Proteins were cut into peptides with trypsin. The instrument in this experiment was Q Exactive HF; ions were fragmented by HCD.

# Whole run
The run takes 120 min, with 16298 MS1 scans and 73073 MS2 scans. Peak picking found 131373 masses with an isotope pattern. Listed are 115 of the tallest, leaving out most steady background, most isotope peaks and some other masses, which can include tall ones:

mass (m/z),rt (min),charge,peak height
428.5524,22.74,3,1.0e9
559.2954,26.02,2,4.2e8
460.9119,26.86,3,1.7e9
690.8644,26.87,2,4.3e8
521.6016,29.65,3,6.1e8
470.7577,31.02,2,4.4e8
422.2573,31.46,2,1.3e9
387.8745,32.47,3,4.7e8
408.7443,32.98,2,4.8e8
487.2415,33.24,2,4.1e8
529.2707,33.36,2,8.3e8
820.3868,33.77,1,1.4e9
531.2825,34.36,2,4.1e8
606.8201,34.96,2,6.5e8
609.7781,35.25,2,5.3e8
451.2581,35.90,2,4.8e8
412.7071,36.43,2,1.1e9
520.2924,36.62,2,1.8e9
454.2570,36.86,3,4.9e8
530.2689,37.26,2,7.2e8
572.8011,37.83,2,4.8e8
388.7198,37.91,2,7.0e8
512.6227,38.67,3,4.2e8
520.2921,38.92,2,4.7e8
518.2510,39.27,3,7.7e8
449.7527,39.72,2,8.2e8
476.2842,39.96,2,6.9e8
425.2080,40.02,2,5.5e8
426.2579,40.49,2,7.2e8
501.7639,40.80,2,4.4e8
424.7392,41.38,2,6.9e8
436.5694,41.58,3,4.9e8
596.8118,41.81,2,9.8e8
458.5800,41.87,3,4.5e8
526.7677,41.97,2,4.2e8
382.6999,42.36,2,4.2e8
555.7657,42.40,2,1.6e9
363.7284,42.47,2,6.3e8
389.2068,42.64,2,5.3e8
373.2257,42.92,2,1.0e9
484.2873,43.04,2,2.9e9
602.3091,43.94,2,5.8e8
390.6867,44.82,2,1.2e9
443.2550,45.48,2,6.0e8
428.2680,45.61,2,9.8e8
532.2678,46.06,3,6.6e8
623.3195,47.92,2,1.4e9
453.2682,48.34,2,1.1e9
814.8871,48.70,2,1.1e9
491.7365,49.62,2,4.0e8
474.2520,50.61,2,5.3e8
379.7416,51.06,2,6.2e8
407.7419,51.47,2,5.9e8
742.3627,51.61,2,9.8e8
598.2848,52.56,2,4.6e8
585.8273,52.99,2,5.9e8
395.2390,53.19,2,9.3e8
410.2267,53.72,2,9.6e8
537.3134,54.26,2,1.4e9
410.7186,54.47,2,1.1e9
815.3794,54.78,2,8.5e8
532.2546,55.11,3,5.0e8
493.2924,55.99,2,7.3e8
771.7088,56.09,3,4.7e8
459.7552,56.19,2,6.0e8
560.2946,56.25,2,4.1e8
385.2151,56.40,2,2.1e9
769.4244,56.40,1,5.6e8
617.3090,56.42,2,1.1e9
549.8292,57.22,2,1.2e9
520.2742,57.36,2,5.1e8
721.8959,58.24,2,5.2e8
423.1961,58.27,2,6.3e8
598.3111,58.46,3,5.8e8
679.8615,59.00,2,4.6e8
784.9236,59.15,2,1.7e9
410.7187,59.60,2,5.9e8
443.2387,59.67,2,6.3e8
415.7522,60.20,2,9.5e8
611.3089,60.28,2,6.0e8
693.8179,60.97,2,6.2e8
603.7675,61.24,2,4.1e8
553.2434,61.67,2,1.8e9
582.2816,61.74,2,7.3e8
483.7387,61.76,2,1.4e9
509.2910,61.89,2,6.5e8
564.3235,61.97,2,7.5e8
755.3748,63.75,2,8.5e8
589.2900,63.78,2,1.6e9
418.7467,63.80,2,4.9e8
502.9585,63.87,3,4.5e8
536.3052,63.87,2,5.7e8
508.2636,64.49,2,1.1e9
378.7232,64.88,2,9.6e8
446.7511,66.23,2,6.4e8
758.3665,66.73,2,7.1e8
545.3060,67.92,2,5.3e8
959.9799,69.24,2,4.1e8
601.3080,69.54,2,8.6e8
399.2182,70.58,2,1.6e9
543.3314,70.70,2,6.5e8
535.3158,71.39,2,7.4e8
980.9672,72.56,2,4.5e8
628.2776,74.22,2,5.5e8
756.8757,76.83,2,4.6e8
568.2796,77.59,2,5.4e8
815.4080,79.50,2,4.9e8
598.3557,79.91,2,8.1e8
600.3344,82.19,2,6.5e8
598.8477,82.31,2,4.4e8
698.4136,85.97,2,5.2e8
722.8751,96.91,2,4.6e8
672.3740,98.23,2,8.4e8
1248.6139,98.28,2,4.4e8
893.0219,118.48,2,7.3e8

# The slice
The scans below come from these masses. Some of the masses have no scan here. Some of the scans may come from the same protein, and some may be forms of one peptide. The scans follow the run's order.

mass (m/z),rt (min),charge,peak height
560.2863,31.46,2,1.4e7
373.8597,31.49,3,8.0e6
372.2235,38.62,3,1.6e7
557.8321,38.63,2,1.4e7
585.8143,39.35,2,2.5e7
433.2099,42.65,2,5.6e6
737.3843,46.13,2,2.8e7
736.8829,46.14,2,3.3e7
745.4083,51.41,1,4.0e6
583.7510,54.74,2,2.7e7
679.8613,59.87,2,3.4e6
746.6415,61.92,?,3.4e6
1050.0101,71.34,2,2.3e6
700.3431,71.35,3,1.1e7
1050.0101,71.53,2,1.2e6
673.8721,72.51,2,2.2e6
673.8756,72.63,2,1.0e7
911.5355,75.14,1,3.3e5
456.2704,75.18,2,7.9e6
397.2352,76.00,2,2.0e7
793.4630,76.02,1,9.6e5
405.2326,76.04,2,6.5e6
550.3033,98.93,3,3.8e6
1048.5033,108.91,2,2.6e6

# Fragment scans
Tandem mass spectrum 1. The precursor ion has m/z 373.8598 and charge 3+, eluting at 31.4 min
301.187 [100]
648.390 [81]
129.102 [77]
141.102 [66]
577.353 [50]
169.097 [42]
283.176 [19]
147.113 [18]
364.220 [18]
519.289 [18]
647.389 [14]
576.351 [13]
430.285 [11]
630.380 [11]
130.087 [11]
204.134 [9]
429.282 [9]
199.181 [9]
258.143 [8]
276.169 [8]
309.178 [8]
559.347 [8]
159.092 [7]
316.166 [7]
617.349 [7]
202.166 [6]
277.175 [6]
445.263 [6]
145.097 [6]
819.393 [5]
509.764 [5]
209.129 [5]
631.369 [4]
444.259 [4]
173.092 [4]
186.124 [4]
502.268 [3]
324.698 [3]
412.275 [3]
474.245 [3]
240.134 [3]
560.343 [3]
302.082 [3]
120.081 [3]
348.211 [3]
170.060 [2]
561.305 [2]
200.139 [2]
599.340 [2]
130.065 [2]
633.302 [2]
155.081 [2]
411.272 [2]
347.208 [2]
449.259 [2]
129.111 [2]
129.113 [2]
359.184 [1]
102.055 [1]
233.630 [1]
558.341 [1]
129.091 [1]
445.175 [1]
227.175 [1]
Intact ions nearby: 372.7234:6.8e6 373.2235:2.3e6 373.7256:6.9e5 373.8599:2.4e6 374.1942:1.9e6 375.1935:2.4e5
Interpreted peaks: 147.113 -> y1; 561.305 -> y4; 819.393 -> y6; 474.245 -> y7^2; 509.764 -> y8^2; 173.092 -> b2; 301.187 -> b3; 129.102 -> y1-H2O; 130.087 -> y1-NH3; 258.143 -> y2-H2O; 155.081 -> b2-H2O; 283.176 -> b3-H2O; 145.097 -> a2; 445.175 -> internal EEW; 102.055 -> Imm-E; 159.092 -> Imm-W
Sequence: TAKEEWVEK (0.99)

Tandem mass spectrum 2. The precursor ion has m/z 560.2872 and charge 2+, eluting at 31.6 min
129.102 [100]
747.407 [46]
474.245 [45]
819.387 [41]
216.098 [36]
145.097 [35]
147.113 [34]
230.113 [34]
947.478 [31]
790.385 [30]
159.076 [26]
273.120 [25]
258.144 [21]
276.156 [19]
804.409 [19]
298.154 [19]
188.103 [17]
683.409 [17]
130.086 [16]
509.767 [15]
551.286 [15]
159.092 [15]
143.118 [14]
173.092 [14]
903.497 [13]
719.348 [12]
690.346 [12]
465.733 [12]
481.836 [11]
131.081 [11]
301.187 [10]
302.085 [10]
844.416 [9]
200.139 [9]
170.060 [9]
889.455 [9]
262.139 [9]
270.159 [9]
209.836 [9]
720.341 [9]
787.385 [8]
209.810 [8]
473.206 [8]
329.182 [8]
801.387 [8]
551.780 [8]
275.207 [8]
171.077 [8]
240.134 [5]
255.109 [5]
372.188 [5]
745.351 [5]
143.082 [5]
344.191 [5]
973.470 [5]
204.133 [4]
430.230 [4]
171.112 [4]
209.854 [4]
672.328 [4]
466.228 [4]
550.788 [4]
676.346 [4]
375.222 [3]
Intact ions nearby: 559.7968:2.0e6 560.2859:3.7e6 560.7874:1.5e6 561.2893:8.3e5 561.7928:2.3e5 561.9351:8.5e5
The same neutral mass as scan 1, in a different charge state and at about the same time. Shared peaks include scan 1's b2, b3, y1, y6, y7^2 and y8^2.
Interpreted peaks: 147.113 -> y1; 276.156 -> y2; 375.222 -> y3; 690.346 -> y5; 819.387 -> y6; 947.478 -> y7; 474.245 -> y7^2; 509.767 -> y8^2; 173.092 -> b2; 301.187 -> b3; 430.230 -> b4; 745.351 -> b6; 844.416 -> b7; 973.470 -> b8; 129.102 -> y1-H2O; 130.086 -> y1-NH3; 258.144 -> y2-H2O; 672.328 -> y5-H2O; 465.733 -> y7-NH3^2; 145.097 -> a2; 551.286 -> parent-H2O^2; 551.780 -> parent-NH3^2; 159.092 -> Imm-W
Sequence: TAKEEWVEK (0.99)
Likely interfering peptide: SAAVANC[Carbamidomethyl]QLGK (2+), giving 159.076 -> b2; 204.133 -> y2; 230.113 -> b3; 329.182 -> b4; 719.348 -> y6; 790.385 -> y7; 889.455 -> y8

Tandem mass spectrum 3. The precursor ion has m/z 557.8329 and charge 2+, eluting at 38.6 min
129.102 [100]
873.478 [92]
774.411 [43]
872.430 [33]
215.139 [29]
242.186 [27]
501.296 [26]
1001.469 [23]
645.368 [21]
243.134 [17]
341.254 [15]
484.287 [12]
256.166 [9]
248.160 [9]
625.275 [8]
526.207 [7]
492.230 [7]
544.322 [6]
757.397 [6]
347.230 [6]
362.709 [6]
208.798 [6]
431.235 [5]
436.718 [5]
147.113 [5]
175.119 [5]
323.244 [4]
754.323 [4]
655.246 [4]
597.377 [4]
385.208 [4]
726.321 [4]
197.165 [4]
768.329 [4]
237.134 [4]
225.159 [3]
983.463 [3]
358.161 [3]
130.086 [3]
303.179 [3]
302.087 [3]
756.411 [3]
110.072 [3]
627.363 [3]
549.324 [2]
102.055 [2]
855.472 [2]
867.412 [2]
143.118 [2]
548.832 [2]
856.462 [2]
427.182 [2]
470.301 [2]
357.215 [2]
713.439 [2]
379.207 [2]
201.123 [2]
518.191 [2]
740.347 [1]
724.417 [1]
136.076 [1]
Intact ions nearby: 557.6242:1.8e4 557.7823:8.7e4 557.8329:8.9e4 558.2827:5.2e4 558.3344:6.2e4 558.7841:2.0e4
Interpreted peaks: 175.119 -> y1; 303.179 -> y2; 431.235 -> y3; 544.322 -> y4; 645.368 -> y5; 774.411 -> y6; 873.478 -> y7; 501.296 -> y8^2; 242.186 -> b2; 341.254 -> b3; 470.301 -> b4; 627.363 -> y5-H2O; 855.472 -> y7-H2O; 856.462 -> y7-NH3; 225.159 -> b2-NH3; 323.244 -> b3-H2O; 548.832 -> parent-H2O^2; 549.324 -> parent-NH3^2; 215.139 -> internal TL; 357.215 -> internal KVE; 102.055 -> Imm-E
Sequence: LKVETLQQR (0.99)
Likely interfering peptide: IEDC[Carbamidomethyl]IHVTK (2+), giving 147.113 -> y1; 243.134 -> b2; 248.160 -> y2; 347.230 -> y3; 358.161 -> b3; 484.287 -> y4; 518.191 -> b4; 757.397 -> y6; 768.329 -> b6; 872.430 -> y7; 1001.469 -> y8

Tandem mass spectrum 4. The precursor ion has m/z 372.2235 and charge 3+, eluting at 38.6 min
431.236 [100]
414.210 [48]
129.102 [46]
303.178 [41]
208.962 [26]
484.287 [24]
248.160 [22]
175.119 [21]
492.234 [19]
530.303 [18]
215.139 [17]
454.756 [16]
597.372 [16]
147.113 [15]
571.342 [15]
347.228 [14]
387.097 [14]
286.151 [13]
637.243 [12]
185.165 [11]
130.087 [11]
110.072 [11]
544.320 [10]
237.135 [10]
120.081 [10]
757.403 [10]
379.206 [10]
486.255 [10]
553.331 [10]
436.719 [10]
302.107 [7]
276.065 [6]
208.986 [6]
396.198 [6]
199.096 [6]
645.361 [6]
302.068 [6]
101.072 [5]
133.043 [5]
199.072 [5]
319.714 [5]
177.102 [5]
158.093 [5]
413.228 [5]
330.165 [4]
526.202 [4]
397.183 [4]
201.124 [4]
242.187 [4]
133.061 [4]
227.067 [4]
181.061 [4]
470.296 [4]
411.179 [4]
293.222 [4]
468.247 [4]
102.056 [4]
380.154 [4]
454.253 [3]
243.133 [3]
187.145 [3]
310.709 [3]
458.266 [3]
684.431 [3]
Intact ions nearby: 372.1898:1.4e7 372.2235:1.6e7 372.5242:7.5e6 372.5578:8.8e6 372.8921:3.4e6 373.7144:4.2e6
The same neutral mass as scan 3, at another charge and at about the same time. The peaks in common include scan 3's b2, b4, y1, y2, y3, y4 and y5.
Interpreted peaks: 175.119 -> y1; 303.178 -> y2; 431.236 -> y3; 544.320 -> y4; 645.361 -> y5; 242.187 -> b2; 470.296 -> b4; 571.342 -> b5; 684.431 -> b6; 158.093 -> y1-NH3; 286.151 -> y2-NH3; 413.228 -> y3-H2O; 414.210 -> y3-NH3; 553.331 -> b5-H2O; 330.165 -> internal VET; 101.072 -> Imm-Q; 102.056 -> Imm-E
Sequence: LKVETLQQR (0.98)
Likely interfering peptide: IEDC[Carbamidomethyl]IHVTK (3+), giving 147.113 -> y1; 243.133 -> b2; 248.160 -> y2; 347.228 -> y3; 484.287 -> y4; 597.372 -> y5; 757.403 -> y6

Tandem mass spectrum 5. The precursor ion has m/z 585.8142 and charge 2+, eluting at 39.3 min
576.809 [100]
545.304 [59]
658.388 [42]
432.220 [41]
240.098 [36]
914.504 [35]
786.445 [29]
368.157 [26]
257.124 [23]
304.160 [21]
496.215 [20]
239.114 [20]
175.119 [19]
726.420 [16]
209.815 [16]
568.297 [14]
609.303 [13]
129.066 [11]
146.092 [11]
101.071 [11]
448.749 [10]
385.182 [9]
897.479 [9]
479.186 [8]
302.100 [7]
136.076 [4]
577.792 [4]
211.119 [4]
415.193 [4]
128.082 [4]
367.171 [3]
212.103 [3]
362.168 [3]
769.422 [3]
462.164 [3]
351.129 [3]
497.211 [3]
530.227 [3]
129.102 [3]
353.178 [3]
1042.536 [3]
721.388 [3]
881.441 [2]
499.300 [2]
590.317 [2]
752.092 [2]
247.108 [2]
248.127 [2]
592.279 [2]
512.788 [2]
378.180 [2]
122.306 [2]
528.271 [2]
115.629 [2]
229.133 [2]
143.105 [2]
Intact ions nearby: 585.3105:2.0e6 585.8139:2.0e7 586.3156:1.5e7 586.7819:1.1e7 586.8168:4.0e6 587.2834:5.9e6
Interpreted peaks: 175.119 -> y1; 304.160 -> y2; 432.220 -> y3; 545.304 -> y4; 658.388 -> y5; 786.445 -> y6; 914.504 -> y7; 257.124 -> b2; 385.182 -> b3; 415.193 -> y3-NH3; 769.422 -> y6-NH3; 897.479 -> y7-NH3; 448.749 -> y7-H2O^2; 239.114 -> b2-H2O; 240.098 -> b2-NH3; 367.171 -> b3-H2O; 368.157 -> b3-NH3; 496.215 -> b4-NH3; 609.303 -> b5-NH3; 101.071 -> a1; 576.809 -> parent-H2O^2
Sequence: QQQQLLQER (0.99)

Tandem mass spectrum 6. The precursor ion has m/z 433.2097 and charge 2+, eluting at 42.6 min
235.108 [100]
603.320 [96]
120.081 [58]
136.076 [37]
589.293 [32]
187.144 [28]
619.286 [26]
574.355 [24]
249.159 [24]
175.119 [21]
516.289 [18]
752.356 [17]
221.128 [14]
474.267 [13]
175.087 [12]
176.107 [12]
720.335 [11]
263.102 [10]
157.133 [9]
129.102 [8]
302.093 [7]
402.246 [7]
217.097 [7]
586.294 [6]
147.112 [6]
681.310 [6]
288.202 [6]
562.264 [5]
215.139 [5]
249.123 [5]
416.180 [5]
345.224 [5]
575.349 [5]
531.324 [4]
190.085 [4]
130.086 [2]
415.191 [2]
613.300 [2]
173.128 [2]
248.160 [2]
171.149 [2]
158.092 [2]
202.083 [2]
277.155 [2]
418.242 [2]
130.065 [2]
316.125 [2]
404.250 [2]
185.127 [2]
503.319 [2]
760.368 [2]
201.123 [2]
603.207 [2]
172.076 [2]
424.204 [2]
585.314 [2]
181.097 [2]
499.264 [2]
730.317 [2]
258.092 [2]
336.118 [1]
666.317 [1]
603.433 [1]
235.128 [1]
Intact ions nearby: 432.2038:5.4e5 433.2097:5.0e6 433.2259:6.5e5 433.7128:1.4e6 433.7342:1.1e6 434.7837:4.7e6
Interpreted peaks: 175.119 -> y1; 288.202 -> y2; 402.246 -> y3; 516.289 -> y4; 603.320 -> y5; 263.102 -> b2; 158.092 -> y1-NH3; 499.264 -> y4-NH3; 585.314 -> y5-H2O; 586.294 -> y5-NH3; 235.108 -> a2; 424.204 -> parent-H2O^2; 202.083 -> internal SN; 316.125 -> internal SNN; 120.081 -> Imm-F
Sequence: DFSNNLR (0.99)
Likely interfering peptide: LYDEGIR (2+), giving 277.155 -> b2; 345.224 -> y3; 474.267 -> y4; 589.293 -> y5; 752.356 -> y6

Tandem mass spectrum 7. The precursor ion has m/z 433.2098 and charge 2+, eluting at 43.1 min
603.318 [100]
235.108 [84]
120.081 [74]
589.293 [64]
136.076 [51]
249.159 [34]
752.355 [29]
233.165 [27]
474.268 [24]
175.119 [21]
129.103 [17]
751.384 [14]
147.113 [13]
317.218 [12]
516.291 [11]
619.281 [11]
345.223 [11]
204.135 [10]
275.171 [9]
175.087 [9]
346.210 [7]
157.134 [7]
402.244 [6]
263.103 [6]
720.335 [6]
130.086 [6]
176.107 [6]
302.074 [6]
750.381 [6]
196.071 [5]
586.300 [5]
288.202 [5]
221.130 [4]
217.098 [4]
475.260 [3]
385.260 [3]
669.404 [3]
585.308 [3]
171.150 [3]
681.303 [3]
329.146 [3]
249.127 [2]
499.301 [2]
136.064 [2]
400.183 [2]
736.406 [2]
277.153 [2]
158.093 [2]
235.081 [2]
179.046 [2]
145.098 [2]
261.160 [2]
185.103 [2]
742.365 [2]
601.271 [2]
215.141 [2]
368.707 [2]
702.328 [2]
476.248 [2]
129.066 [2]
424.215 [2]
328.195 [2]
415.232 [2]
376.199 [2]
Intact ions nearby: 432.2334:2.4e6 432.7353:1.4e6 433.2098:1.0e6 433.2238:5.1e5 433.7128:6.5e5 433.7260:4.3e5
The same precursor as scan 6 and at about the same time. Recurring here: scan 6's b2, y1, y2, y3, y4 and y5.
Interpreted peaks: 175.119 -> y1; 288.202 -> y2; 402.244 -> y3; 516.291 -> y4; 603.318 -> y5; 750.381 -> y6; 263.103 -> b2; 158.093 -> y1-NH3; 585.308 -> y5-H2O; 586.300 -> y5-NH3; 235.108 -> a2; 120.081 -> Imm-F
Sequence: DFSNNLR (0.99)
Likely interfering peptide: LYDEGIR (2+), giving 277.153 -> b2; 345.223 -> y3; 474.268 -> y4; 589.293 -> y5; 752.355 -> y6

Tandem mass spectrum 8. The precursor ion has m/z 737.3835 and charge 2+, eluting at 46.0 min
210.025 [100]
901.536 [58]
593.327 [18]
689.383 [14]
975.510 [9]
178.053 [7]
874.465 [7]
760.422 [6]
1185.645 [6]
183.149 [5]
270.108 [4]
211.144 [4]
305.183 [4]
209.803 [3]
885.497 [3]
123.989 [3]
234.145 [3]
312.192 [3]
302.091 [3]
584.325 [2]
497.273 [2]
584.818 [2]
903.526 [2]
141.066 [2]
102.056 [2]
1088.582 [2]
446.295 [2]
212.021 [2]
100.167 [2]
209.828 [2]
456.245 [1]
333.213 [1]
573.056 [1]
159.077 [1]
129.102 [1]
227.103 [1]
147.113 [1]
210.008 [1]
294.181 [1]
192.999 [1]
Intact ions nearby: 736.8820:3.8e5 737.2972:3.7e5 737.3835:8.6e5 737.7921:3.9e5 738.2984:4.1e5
Interpreted peaks: 147.113 -> y1; 234.145 -> y2; 305.183 -> y3; 689.383 -> y7; 760.422 -> y8; 874.465 -> y9; 975.510 -> y10; 1185.645 -> y12; 593.327 -> y12^2; 159.077 -> b2; 129.102 -> y1-H2O; 584.325 -> y12-H2O^2; 584.818 -> y12-NH3^2; 141.066 -> b2-H2O; 270.108 -> b3-H2O; 294.181 -> internal PLT-H2O; 312.192 -> internal PLT; 456.245 -> internal PSTVA; 497.273 -> internal PLTNA; 102.056 -> Imm-E
Sequence: ASEPLTNAPSTVASK selected as M+1 (0.99)

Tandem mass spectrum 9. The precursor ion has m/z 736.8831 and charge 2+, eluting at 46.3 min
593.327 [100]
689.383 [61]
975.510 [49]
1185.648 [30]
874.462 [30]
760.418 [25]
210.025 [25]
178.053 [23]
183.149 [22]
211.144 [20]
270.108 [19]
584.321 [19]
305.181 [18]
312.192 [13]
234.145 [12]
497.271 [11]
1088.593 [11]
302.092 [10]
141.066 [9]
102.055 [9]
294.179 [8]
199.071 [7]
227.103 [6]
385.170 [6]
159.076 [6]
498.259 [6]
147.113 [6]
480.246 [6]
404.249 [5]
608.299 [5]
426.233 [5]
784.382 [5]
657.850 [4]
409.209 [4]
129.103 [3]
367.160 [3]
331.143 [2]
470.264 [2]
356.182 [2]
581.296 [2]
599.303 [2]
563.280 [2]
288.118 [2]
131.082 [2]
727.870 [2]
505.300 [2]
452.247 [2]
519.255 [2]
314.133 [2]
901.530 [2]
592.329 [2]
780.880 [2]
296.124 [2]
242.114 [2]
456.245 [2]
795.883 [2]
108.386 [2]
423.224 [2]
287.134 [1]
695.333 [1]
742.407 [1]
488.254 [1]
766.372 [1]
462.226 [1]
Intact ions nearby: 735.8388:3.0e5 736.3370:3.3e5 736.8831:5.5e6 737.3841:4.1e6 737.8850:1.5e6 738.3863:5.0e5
Interpreted peaks: 147.113 -> y1; 234.145 -> y2; 305.181 -> y3; 404.249 -> y4; 505.300 -> y5; 592.329 -> y6; 689.383 -> y7; 760.418 -> y8; 874.462 -> y9; 975.510 -> y10; 488.254 -> y10^2; 1088.593 -> y11; 1185.648 -> y12; 593.327 -> y12^2; 657.850 -> y13^2; 159.076 -> b2; 288.118 -> b3; 385.170 -> b4; 498.259 -> b5; 599.303 -> b6; 784.382 -> b8; 129.103 -> y1-H2O; 742.407 -> y8-H2O; 584.321 -> y12-H2O^2; 141.066 -> b2-H2O; 270.108 -> b3-H2O; 367.160 -> b4-H2O; 480.246 -> b5-H2O; 581.296 -> b6-H2O; 695.333 -> b7-H2O; 766.372 -> b8-H2O; 131.082 -> a2; 183.149 -> internal PL-CO; 211.144 -> internal PL; 227.103 -> internal EP; 287.134 -> internal TNA; 294.179 -> internal PLT-H2O; 296.124 -> internal SEP-H2O; 312.192 -> internal PLT; 314.133 -> internal SEP; 426.233 -> internal PLTN; 456.245 -> internal PSTVA; 497.271 -> internal PLTNA; 102.055 -> Imm-E
Sequence: ASEPLTNAPSTVASK (0.99)

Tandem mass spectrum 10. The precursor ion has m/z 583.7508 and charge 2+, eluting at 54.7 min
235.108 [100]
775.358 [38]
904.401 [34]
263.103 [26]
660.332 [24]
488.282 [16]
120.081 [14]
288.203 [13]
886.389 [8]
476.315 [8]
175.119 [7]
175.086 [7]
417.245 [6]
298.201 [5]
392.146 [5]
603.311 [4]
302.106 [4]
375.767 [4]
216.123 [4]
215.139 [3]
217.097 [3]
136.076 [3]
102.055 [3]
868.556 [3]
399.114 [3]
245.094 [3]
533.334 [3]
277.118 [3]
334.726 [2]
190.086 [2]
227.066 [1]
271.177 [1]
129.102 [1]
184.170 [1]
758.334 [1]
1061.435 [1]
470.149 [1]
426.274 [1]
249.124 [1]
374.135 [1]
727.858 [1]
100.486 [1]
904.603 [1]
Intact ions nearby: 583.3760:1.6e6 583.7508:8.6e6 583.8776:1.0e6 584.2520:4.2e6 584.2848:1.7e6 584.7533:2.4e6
Interpreted peaks: 175.119 -> y1; 288.203 -> y2; 417.245 -> y3; 488.282 -> y4; 603.311 -> y5; 660.332 -> y6; 775.358 -> y7; 904.401 -> y8; 263.103 -> b2; 392.146 -> b3; 271.177 -> y2-NH3; 758.334 -> y7-NH3; 886.389 -> y8-H2O; 245.094 -> b2-H2O; 374.135 -> b3-H2O; 235.108 -> a2; 249.124 -> internal FE-CO; 277.118 -> internal FE; 102.055 -> Imm-E; 120.081 -> Imm-F
Sequence: DFEDGDAELR (0.99)

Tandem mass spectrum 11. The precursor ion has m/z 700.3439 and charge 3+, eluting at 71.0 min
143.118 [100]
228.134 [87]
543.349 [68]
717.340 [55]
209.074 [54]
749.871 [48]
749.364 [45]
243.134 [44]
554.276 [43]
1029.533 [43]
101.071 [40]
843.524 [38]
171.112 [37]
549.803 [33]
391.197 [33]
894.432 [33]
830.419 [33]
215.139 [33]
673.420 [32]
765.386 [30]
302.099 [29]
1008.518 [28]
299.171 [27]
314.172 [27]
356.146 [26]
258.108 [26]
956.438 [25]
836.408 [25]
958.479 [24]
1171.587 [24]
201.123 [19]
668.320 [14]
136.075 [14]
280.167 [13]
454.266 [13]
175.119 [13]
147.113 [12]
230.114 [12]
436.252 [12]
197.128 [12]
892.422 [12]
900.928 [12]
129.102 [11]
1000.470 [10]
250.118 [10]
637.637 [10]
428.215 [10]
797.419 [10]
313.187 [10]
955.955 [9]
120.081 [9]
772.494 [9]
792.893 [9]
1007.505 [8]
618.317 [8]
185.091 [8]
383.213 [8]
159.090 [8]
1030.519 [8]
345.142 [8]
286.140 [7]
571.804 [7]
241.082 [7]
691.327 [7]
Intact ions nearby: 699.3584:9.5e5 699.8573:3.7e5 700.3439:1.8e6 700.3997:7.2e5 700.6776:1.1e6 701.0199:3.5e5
Interpreted peaks: 175.119 -> y1; 383.213 -> y3; 554.276 -> y5; 717.340 -> y6; 830.419 -> y7; 958.479 -> y8; 1029.533 -> y9; 571.804 -> y10^2; 749.364 -> y13^2; 792.893 -> y14^2; 836.408 -> y15^2; 900.928 -> y16^2; 171.112 -> b2; 299.171 -> b3; 428.215 -> b4; 892.422 -> y16-NH3^2; 955.955 -> y17-H2O^2; 956.438 -> y17-NH3^2; 143.118 -> a2; 313.187 -> internal LAQ; 314.172 -> internal ELA; 345.142 -> internal QES; 356.146 -> internal PEE; 668.320 -> internal PEELAQ; 101.071 -> Imm-Q; 136.075 -> Imm-Y; 749.871 -> y13^2 M+1
Sequence: AVQESSPEELAQLYGNHAR (0.99)
Likely interfering peptide: INYLEFNQTQK (2+), giving 147.113 -> y1; 228.134 -> b2; 391.197 -> b3; 618.317 -> y5; 765.386 -> y6; 894.432 -> b7

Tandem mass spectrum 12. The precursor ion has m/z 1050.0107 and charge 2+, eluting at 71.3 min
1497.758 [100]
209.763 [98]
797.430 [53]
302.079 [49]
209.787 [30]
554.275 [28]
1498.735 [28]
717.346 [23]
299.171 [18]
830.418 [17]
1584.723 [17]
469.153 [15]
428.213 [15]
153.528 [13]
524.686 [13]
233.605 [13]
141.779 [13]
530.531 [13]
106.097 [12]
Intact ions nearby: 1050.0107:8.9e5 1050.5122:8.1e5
The same neutral mass as scan 11, in a different charge state and at about the same time. Shared peaks include scan 11's b3, b4, y5, y6 and y7.
Interpreted peaks: 554.275 -> y5; 717.346 -> y6; 830.418 -> y7; 1497.758 -> y13; 299.171 -> b3; 428.213 -> b4; 1584.723 -> b15-H2O
Sequence: AVQESSPEELAQLYGNHAR (0.90)

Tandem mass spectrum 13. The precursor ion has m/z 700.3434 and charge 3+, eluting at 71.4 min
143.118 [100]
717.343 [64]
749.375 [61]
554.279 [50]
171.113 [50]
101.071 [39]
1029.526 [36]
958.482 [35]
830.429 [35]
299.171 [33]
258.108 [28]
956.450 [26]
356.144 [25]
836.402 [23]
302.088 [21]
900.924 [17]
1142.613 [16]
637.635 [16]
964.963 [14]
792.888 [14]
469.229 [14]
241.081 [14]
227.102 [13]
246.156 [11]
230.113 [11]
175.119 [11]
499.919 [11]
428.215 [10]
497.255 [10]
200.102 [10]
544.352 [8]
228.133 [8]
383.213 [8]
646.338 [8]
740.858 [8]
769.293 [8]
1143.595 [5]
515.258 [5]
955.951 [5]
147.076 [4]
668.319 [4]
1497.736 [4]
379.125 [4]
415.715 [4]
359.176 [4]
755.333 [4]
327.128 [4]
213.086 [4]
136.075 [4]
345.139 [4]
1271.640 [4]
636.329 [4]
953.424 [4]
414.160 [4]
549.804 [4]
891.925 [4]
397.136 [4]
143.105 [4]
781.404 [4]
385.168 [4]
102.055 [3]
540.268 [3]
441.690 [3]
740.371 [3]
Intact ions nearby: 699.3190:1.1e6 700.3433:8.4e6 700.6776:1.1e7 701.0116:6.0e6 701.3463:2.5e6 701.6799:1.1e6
The same precursor as scan 11 and at about the same time. Shared peaks include scan 11's y6, y7, y8, y9, y13^2, y14^2, y15^2 and y16^2.
Interpreted peaks: 175.119 -> y1; 246.156 -> y2; 383.213 -> y3; 497.255 -> y4; 554.279 -> y5; 717.343 -> y6; 359.176 -> y6^2; 830.429 -> y7; 415.715 -> y7^2; 958.482 -> y8; 1029.526 -> y9; 515.258 -> y9^2; 1142.613 -> y10; 1271.640 -> y11; 636.329 -> y11^2; 1497.736 -> y13; 749.375 -> y13^2; 792.888 -> y14^2; 836.402 -> y15^2; 900.924 -> y16^2; 964.963 -> y17^2; 171.113 -> b2; 299.171 -> b3; 428.215 -> b4; 740.371 -> y13-H2O^2; 740.858 -> y13-NH3^2; 891.925 -> y16-H2O^2; 955.951 -> y17-H2O^2; 956.450 -> y17-NH3^2; 143.118 -> a2; 200.102 -> internal AQ; 227.102 -> internal PE; 228.133 -> internal VQ; 230.113 -> internal QE-CO; 258.108 -> internal QE; 327.128 -> internal QES-H2O; 345.139 -> internal QES; 356.144 -> internal PEE; 469.229 -> internal PEEL; 540.268 -> internal PEELA; 101.071 -> Imm-Q; 102.055 -> Imm-E; 136.075 -> Imm-Y
Sequence: AVQESSPEELAQLYGNHAR (0.99)

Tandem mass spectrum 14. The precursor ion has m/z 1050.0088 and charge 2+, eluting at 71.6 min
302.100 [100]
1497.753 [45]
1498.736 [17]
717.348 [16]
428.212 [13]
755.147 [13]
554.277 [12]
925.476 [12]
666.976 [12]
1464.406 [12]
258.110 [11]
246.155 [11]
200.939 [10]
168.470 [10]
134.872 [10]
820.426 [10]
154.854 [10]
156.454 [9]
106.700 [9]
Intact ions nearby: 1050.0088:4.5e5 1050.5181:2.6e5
Same precursor as scan 12 and at about the same time. Shared peaks include that scan's b4, y5, y6 and y13.
Interpreted peaks: 246.155 -> y2; 554.277 -> y5; 717.348 -> y6; 1497.753 -> y13; 428.212 -> b4
Sequence: AVQESSPEELAQLYGNHAR (0.90)

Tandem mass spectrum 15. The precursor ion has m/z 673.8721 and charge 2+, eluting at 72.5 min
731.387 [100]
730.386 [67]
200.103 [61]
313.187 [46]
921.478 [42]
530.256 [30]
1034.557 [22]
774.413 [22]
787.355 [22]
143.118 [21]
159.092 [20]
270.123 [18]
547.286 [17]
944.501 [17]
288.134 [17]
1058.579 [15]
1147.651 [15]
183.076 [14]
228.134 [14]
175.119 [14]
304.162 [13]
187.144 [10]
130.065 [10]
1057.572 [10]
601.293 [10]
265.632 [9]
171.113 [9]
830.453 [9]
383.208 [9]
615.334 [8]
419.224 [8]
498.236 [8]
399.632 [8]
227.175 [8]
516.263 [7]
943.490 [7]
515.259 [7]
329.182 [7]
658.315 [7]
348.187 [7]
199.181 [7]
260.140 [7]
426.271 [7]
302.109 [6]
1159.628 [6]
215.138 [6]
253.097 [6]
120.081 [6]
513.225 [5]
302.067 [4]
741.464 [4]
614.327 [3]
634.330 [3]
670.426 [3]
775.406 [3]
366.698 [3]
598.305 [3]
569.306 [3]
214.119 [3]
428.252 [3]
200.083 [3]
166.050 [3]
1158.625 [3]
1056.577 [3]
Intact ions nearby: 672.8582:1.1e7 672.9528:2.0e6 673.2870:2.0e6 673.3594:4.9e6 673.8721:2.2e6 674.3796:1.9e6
Interpreted peaks: 348.187 -> y4; 419.224 -> y5; 547.286 -> y7; 774.413 -> y9; 921.478 -> y10; 1034.557 -> y11; 1147.651 -> y12; 200.103 -> b2; 313.187 -> b3; 426.271 -> b4; 1056.577 -> b11; 530.256 -> y7-NH3; 265.632 -> y7-NH3^2; 658.315 -> y8-NH3; 183.076 -> b2-NH3; 120.081 -> Imm-F
Sequence: AQLLFVQGAAGSGK (0.99)

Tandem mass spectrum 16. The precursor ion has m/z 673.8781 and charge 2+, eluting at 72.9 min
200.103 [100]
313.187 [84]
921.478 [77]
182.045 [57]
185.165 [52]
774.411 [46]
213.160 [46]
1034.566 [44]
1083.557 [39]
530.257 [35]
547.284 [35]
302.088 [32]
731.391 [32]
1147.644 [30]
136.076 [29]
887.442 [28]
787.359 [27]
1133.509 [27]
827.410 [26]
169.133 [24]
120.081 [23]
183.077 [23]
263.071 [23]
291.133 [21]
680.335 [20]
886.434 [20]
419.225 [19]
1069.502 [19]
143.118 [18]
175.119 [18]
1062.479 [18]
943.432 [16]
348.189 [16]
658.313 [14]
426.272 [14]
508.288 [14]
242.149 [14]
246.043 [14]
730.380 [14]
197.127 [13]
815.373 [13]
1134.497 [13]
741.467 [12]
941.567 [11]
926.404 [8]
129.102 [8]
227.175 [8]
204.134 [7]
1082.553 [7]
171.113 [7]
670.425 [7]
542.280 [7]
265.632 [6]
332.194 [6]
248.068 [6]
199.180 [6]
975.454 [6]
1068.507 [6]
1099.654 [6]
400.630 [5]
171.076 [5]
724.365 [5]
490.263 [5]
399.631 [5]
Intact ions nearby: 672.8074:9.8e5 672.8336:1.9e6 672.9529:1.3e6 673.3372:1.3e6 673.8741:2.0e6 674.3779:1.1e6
Same precursor as scan 15 and at about the same time. Recurring here: scan 15's b4, y4, y5, y7, y9, y10, y11 and y12.
Interpreted peaks: 204.134 -> y2; 348.189 -> y4; 419.225 -> y5; 490.263 -> y6; 547.284 -> y7; 774.411 -> y9; 921.478 -> y10; 1034.566 -> y11; 1147.644 -> y12; 200.103 -> b2; 313.187 -> b3; 426.272 -> b4; 129.102 -> y1-H2O; 530.257 -> y7-NH3; 265.632 -> y7-NH3^2; 658.313 -> y8-NH3; 183.077 -> b2-NH3; 199.180 -> internal LL-CO; 227.175 -> internal LL; 242.149 -> internal QL; 120.081 -> Imm-F
Sequence: AQLLFVQGAAGSGK (0.90)

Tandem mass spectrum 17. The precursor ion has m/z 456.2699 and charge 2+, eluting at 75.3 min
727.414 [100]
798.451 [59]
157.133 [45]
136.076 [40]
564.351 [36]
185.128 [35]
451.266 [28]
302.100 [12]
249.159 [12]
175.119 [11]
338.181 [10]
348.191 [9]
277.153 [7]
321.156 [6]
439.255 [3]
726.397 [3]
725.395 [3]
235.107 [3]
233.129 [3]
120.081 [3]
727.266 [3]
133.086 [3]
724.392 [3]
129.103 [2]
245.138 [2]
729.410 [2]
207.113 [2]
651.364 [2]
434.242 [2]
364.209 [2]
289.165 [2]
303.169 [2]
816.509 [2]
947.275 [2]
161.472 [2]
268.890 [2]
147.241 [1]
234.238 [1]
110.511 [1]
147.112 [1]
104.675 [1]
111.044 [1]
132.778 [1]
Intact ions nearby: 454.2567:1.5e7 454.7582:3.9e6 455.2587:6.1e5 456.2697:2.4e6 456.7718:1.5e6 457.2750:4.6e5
Interpreted peaks: 175.119 -> y1; 338.181 -> y2; 451.266 -> y3; 564.351 -> y4; 727.414 -> y5; 364.209 -> y5^2; 798.451 -> y6; 185.128 -> b2; 348.191 -> b3; 321.156 -> y2-NH3; 434.242 -> y3-NH3; 157.133 -> a2; 207.113 -> internal AY-CO; 235.107 -> internal AY; 249.159 -> internal YL-CO; 277.153 -> internal YL; 136.076 -> Imm-Y
Sequence: IAYLLYR (0.99)

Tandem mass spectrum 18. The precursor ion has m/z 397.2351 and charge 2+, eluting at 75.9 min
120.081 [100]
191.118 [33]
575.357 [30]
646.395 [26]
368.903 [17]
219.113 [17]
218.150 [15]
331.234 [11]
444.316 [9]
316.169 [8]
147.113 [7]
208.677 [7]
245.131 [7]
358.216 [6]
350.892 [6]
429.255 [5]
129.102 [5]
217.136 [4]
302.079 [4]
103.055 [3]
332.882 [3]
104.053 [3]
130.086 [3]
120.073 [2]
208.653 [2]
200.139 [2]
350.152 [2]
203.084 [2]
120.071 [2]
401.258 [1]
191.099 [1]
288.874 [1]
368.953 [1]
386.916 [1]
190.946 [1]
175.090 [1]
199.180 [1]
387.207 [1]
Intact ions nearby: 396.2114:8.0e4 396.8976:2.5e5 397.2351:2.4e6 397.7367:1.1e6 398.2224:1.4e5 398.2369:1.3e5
Interpreted peaks: 147.113 -> y1; 218.150 -> y2; 331.234 -> y3; 444.316 -> y4; 575.357 -> y5; 646.395 -> y6; 219.113 -> b2; 350.152 -> b3; 129.102 -> y1-H2O; 130.086 -> y1-NH3; 200.139 -> y2-H2O; 191.118 -> a2; 175.090 -> internal AM-CO; 203.084 -> internal AM; 217.136 -> internal ML-CO; 245.131 -> internal ML; 316.169 -> internal AML; 358.216 -> internal MLL; 429.255 -> internal AMLL; 104.053 -> Imm-M; 120.081 -> Imm-F
Sequence: FAMLLAK (0.99)

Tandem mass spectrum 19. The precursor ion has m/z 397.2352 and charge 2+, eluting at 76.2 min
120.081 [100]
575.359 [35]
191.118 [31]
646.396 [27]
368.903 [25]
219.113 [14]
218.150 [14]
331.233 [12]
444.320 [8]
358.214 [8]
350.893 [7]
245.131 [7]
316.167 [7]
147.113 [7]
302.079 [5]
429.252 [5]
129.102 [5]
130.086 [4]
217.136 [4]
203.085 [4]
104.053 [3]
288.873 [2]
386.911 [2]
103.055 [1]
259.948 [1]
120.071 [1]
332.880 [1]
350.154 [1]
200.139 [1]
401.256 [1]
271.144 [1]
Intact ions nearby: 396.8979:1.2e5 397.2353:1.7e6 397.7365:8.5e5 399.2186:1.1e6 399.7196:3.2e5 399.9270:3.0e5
Same precursor as scan 18 and at about the same time. Recurring here: that scan's b2, b3, y1, y2, y3, y4, y5 and y6.
Interpreted peaks: 147.113 -> y1; 218.150 -> y2; 331.233 -> y3; 444.320 -> y4; 575.359 -> y5; 646.396 -> y6; 219.113 -> b2; 350.154 -> b3; 129.102 -> y1-H2O; 130.086 -> y1-NH3; 200.139 -> y2-H2O; 191.118 -> a2; 203.085 -> internal AM; 217.136 -> internal ML-CO; 245.131 -> internal ML; 316.167 -> internal AML; 358.214 -> internal MLL; 429.252 -> internal AMLL; 104.053 -> Imm-M; 120.081 -> Imm-F
Sequence: FAMLLAK (0.99)

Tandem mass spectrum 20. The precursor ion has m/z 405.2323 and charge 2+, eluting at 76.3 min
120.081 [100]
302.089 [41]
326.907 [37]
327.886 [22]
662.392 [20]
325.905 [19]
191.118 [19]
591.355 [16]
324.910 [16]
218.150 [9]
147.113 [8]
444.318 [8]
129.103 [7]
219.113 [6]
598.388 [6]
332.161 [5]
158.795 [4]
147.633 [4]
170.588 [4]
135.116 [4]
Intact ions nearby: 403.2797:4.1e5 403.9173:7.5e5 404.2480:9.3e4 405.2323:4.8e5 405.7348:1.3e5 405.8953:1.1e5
Relative to scan 19, the neutral mass is about 15.99 Da heavier. The peaks in common include scan 19's b2, y1, y2 and y4. Moved by the same mass: that scan's y5 to 591.355, y6 to 662.392.
Interpreted peaks: 147.113 -> y1; 218.150 -> y2; 444.318 -> y4; 591.355 -> y5; 662.392 -> y6; 219.113 -> b2; 129.103 -> y1-H2O; 598.388 -> y6-CH4SO; 191.118 -> a2; 120.081 -> Imm-F
Sequence: FAM[Oxidation]LLAK (0.99)

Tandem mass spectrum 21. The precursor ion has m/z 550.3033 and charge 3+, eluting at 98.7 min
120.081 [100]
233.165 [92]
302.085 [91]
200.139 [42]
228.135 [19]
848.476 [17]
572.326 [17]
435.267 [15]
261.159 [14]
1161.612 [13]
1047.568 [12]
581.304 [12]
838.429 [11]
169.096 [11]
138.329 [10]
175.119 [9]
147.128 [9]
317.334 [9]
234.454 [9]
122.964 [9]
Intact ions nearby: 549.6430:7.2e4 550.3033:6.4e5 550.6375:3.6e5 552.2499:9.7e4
Interpreted peaks: 175.119 -> y1; 435.267 -> y3; 572.326 -> y4; 848.476 -> y6; 1047.568 -> y8; 1161.612 -> y9; 581.304 -> y9^2; 261.159 -> b2; 233.165 -> a2; 200.139 -> internal LN-CO; 228.135 -> internal LN; 120.081 -> Imm-F
Sequence: FLNINAQYIHFLR (0.99)

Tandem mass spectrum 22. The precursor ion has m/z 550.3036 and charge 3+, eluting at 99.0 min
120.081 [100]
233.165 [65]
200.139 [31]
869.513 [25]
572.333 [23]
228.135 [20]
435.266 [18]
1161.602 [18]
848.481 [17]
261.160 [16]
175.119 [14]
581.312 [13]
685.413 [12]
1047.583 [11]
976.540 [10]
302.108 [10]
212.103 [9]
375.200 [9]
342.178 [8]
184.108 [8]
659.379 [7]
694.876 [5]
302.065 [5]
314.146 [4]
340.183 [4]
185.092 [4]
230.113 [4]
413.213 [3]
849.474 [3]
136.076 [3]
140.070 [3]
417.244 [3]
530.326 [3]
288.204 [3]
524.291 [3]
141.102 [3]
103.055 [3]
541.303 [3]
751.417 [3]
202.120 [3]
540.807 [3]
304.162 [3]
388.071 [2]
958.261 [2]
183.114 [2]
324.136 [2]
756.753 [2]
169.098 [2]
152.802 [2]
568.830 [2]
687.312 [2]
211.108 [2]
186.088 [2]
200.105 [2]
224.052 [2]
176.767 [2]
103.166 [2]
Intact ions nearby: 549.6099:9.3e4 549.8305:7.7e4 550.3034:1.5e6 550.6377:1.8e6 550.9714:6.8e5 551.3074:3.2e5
Same precursor as scan 21 and at about the same time. The peaks in common include scan 21's b2, y1, y3, y4, y6, y8, y9 and y9^2.
Interpreted peaks: 175.119 -> y1; 288.204 -> y2; 435.266 -> y3; 572.333 -> y4; 685.413 -> y5; 848.481 -> y6; 976.540 -> y7; 1047.583 -> y8; 524.291 -> y8^2; 1161.602 -> y9; 581.312 -> y9^2; 694.876 -> y11^2; 751.417 -> y12^2; 261.160 -> b2; 375.200 -> b3; 233.165 -> a2; 186.088 -> internal NA; 200.105 -> internal AQ; 200.139 -> internal LN-CO; 228.135 -> internal LN; 314.146 -> internal NAQ; 342.178 -> internal NIN; 413.213 -> internal NINA; 120.081 -> Imm-F; 136.076 -> Imm-Y
Sequence: FLNINAQYIHFLR (0.99)

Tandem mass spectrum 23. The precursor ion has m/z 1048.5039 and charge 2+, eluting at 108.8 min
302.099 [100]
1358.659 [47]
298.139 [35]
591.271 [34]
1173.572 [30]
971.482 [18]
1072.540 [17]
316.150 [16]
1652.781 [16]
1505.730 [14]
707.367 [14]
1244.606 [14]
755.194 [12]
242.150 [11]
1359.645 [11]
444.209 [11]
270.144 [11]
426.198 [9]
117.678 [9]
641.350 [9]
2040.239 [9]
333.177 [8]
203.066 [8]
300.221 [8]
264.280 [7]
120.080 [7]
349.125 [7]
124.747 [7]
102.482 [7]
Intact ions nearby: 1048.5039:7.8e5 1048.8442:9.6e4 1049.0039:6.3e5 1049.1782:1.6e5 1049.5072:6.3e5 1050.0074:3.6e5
Interpreted peaks: 707.367 -> y6; 971.482 -> y8; 1072.540 -> y9; 1173.572 -> y10; 1244.606 -> y11; 1358.659 -> y12; 1505.730 -> y13; 1652.781 -> y14; 203.066 -> b2; 316.150 -> b3; 444.209 -> b4; 591.271 -> b5; 298.139 -> b3-H2O; 426.198 -> b4-H2O; 242.150 -> internal LQ; 120.080 -> Imm-F
Sequence: DSLQFFNATTTYGNFLEK (0.99)

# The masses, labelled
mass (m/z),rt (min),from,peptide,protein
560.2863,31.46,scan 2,TAKEEWVEK,ATP-dependent DNA helicase (A0A3S6QM28)
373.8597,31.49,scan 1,TAKEEWVEK,ATP-dependent DNA helicase (A0A3S6QM28)
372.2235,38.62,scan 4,LKVETLQQR,ATP-dependent DNA helicase (A0A3S6QM28)
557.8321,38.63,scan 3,LKVETLQQR,ATP-dependent DNA helicase (A0A3S6QM28)
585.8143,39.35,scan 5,QQQQLLQER,ATP-dependent DNA helicase (A0A3S6QM28)
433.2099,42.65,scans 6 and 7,DFSNNLR,ATP-dependent DNA helicase (A0A3S6QM28)
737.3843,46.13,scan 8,ASEPLTNAPSTVASK selected as M+1,aspS
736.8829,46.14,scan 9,ASEPLTNAPSTVASK,aspS
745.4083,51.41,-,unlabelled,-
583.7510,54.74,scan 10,DFEDGDAELR,ATP-dependent DNA helicase (A0A3S6QM28)
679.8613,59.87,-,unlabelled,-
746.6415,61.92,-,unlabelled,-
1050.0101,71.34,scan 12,AVQESSPEELAQLYGNHAR,ATP-dependent DNA helicase (A0A3S6QM28)
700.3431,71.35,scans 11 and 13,AVQESSPEELAQLYGNHAR,ATP-dependent DNA helicase (A0A3S6QM28)
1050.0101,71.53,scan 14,AVQESSPEELAQLYGNHAR,ATP-dependent DNA helicase (A0A3S6QM28)
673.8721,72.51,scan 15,AQLLFVQGAAGSGK,ATP-dependent DNA helicase (A0A3S6QM28)
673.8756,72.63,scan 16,AQLLFVQGAAGSGK,ATP-dependent DNA helicase (A0A3S6QM28)
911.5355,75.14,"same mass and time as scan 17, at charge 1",IAYLLYR,ATP-dependent DNA helicase (A0A3S6QM28)
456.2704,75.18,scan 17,IAYLLYR,ATP-dependent DNA helicase (A0A3S6QM28)
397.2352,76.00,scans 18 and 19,FAMLLAK,aspS
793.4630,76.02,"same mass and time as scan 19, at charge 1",FAMLLAK,aspS
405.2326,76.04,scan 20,FAM[Oxidation]LLAK,aspS
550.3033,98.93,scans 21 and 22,FLNINAQYIHFLR,ATP-dependent DNA helicase (A0A3S6QM28)
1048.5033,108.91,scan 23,DSLQFFNATTTYGNFLEK,ATP-dependent DNA helicase (A0A3S6QM28)

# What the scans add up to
- Scans 1, 2, 3, 4, 5, 6, 7, 10, 11, 12, 13, 14, 15, 16, 17, 21, 22 and 23: 10 peptides of ATP-dependent DNA helicase (BSQ49_01095, A0A3S6QM28, Liquorilactobacillus hordei). These scans cover residues 44-50, 68-76, 223-236, 244-250, 301-309, 326-343, 399-436 and 459-471 of its 766 residues.
- Scans 8, 9, 18, 19 and 20: 2 peptides of Aspartate--tRNA ligase (aspS, A0A3S6QUK1, Liquorilactobacillus hordei). These scans cover residues 538-544 and 560-574 of its 586 residues.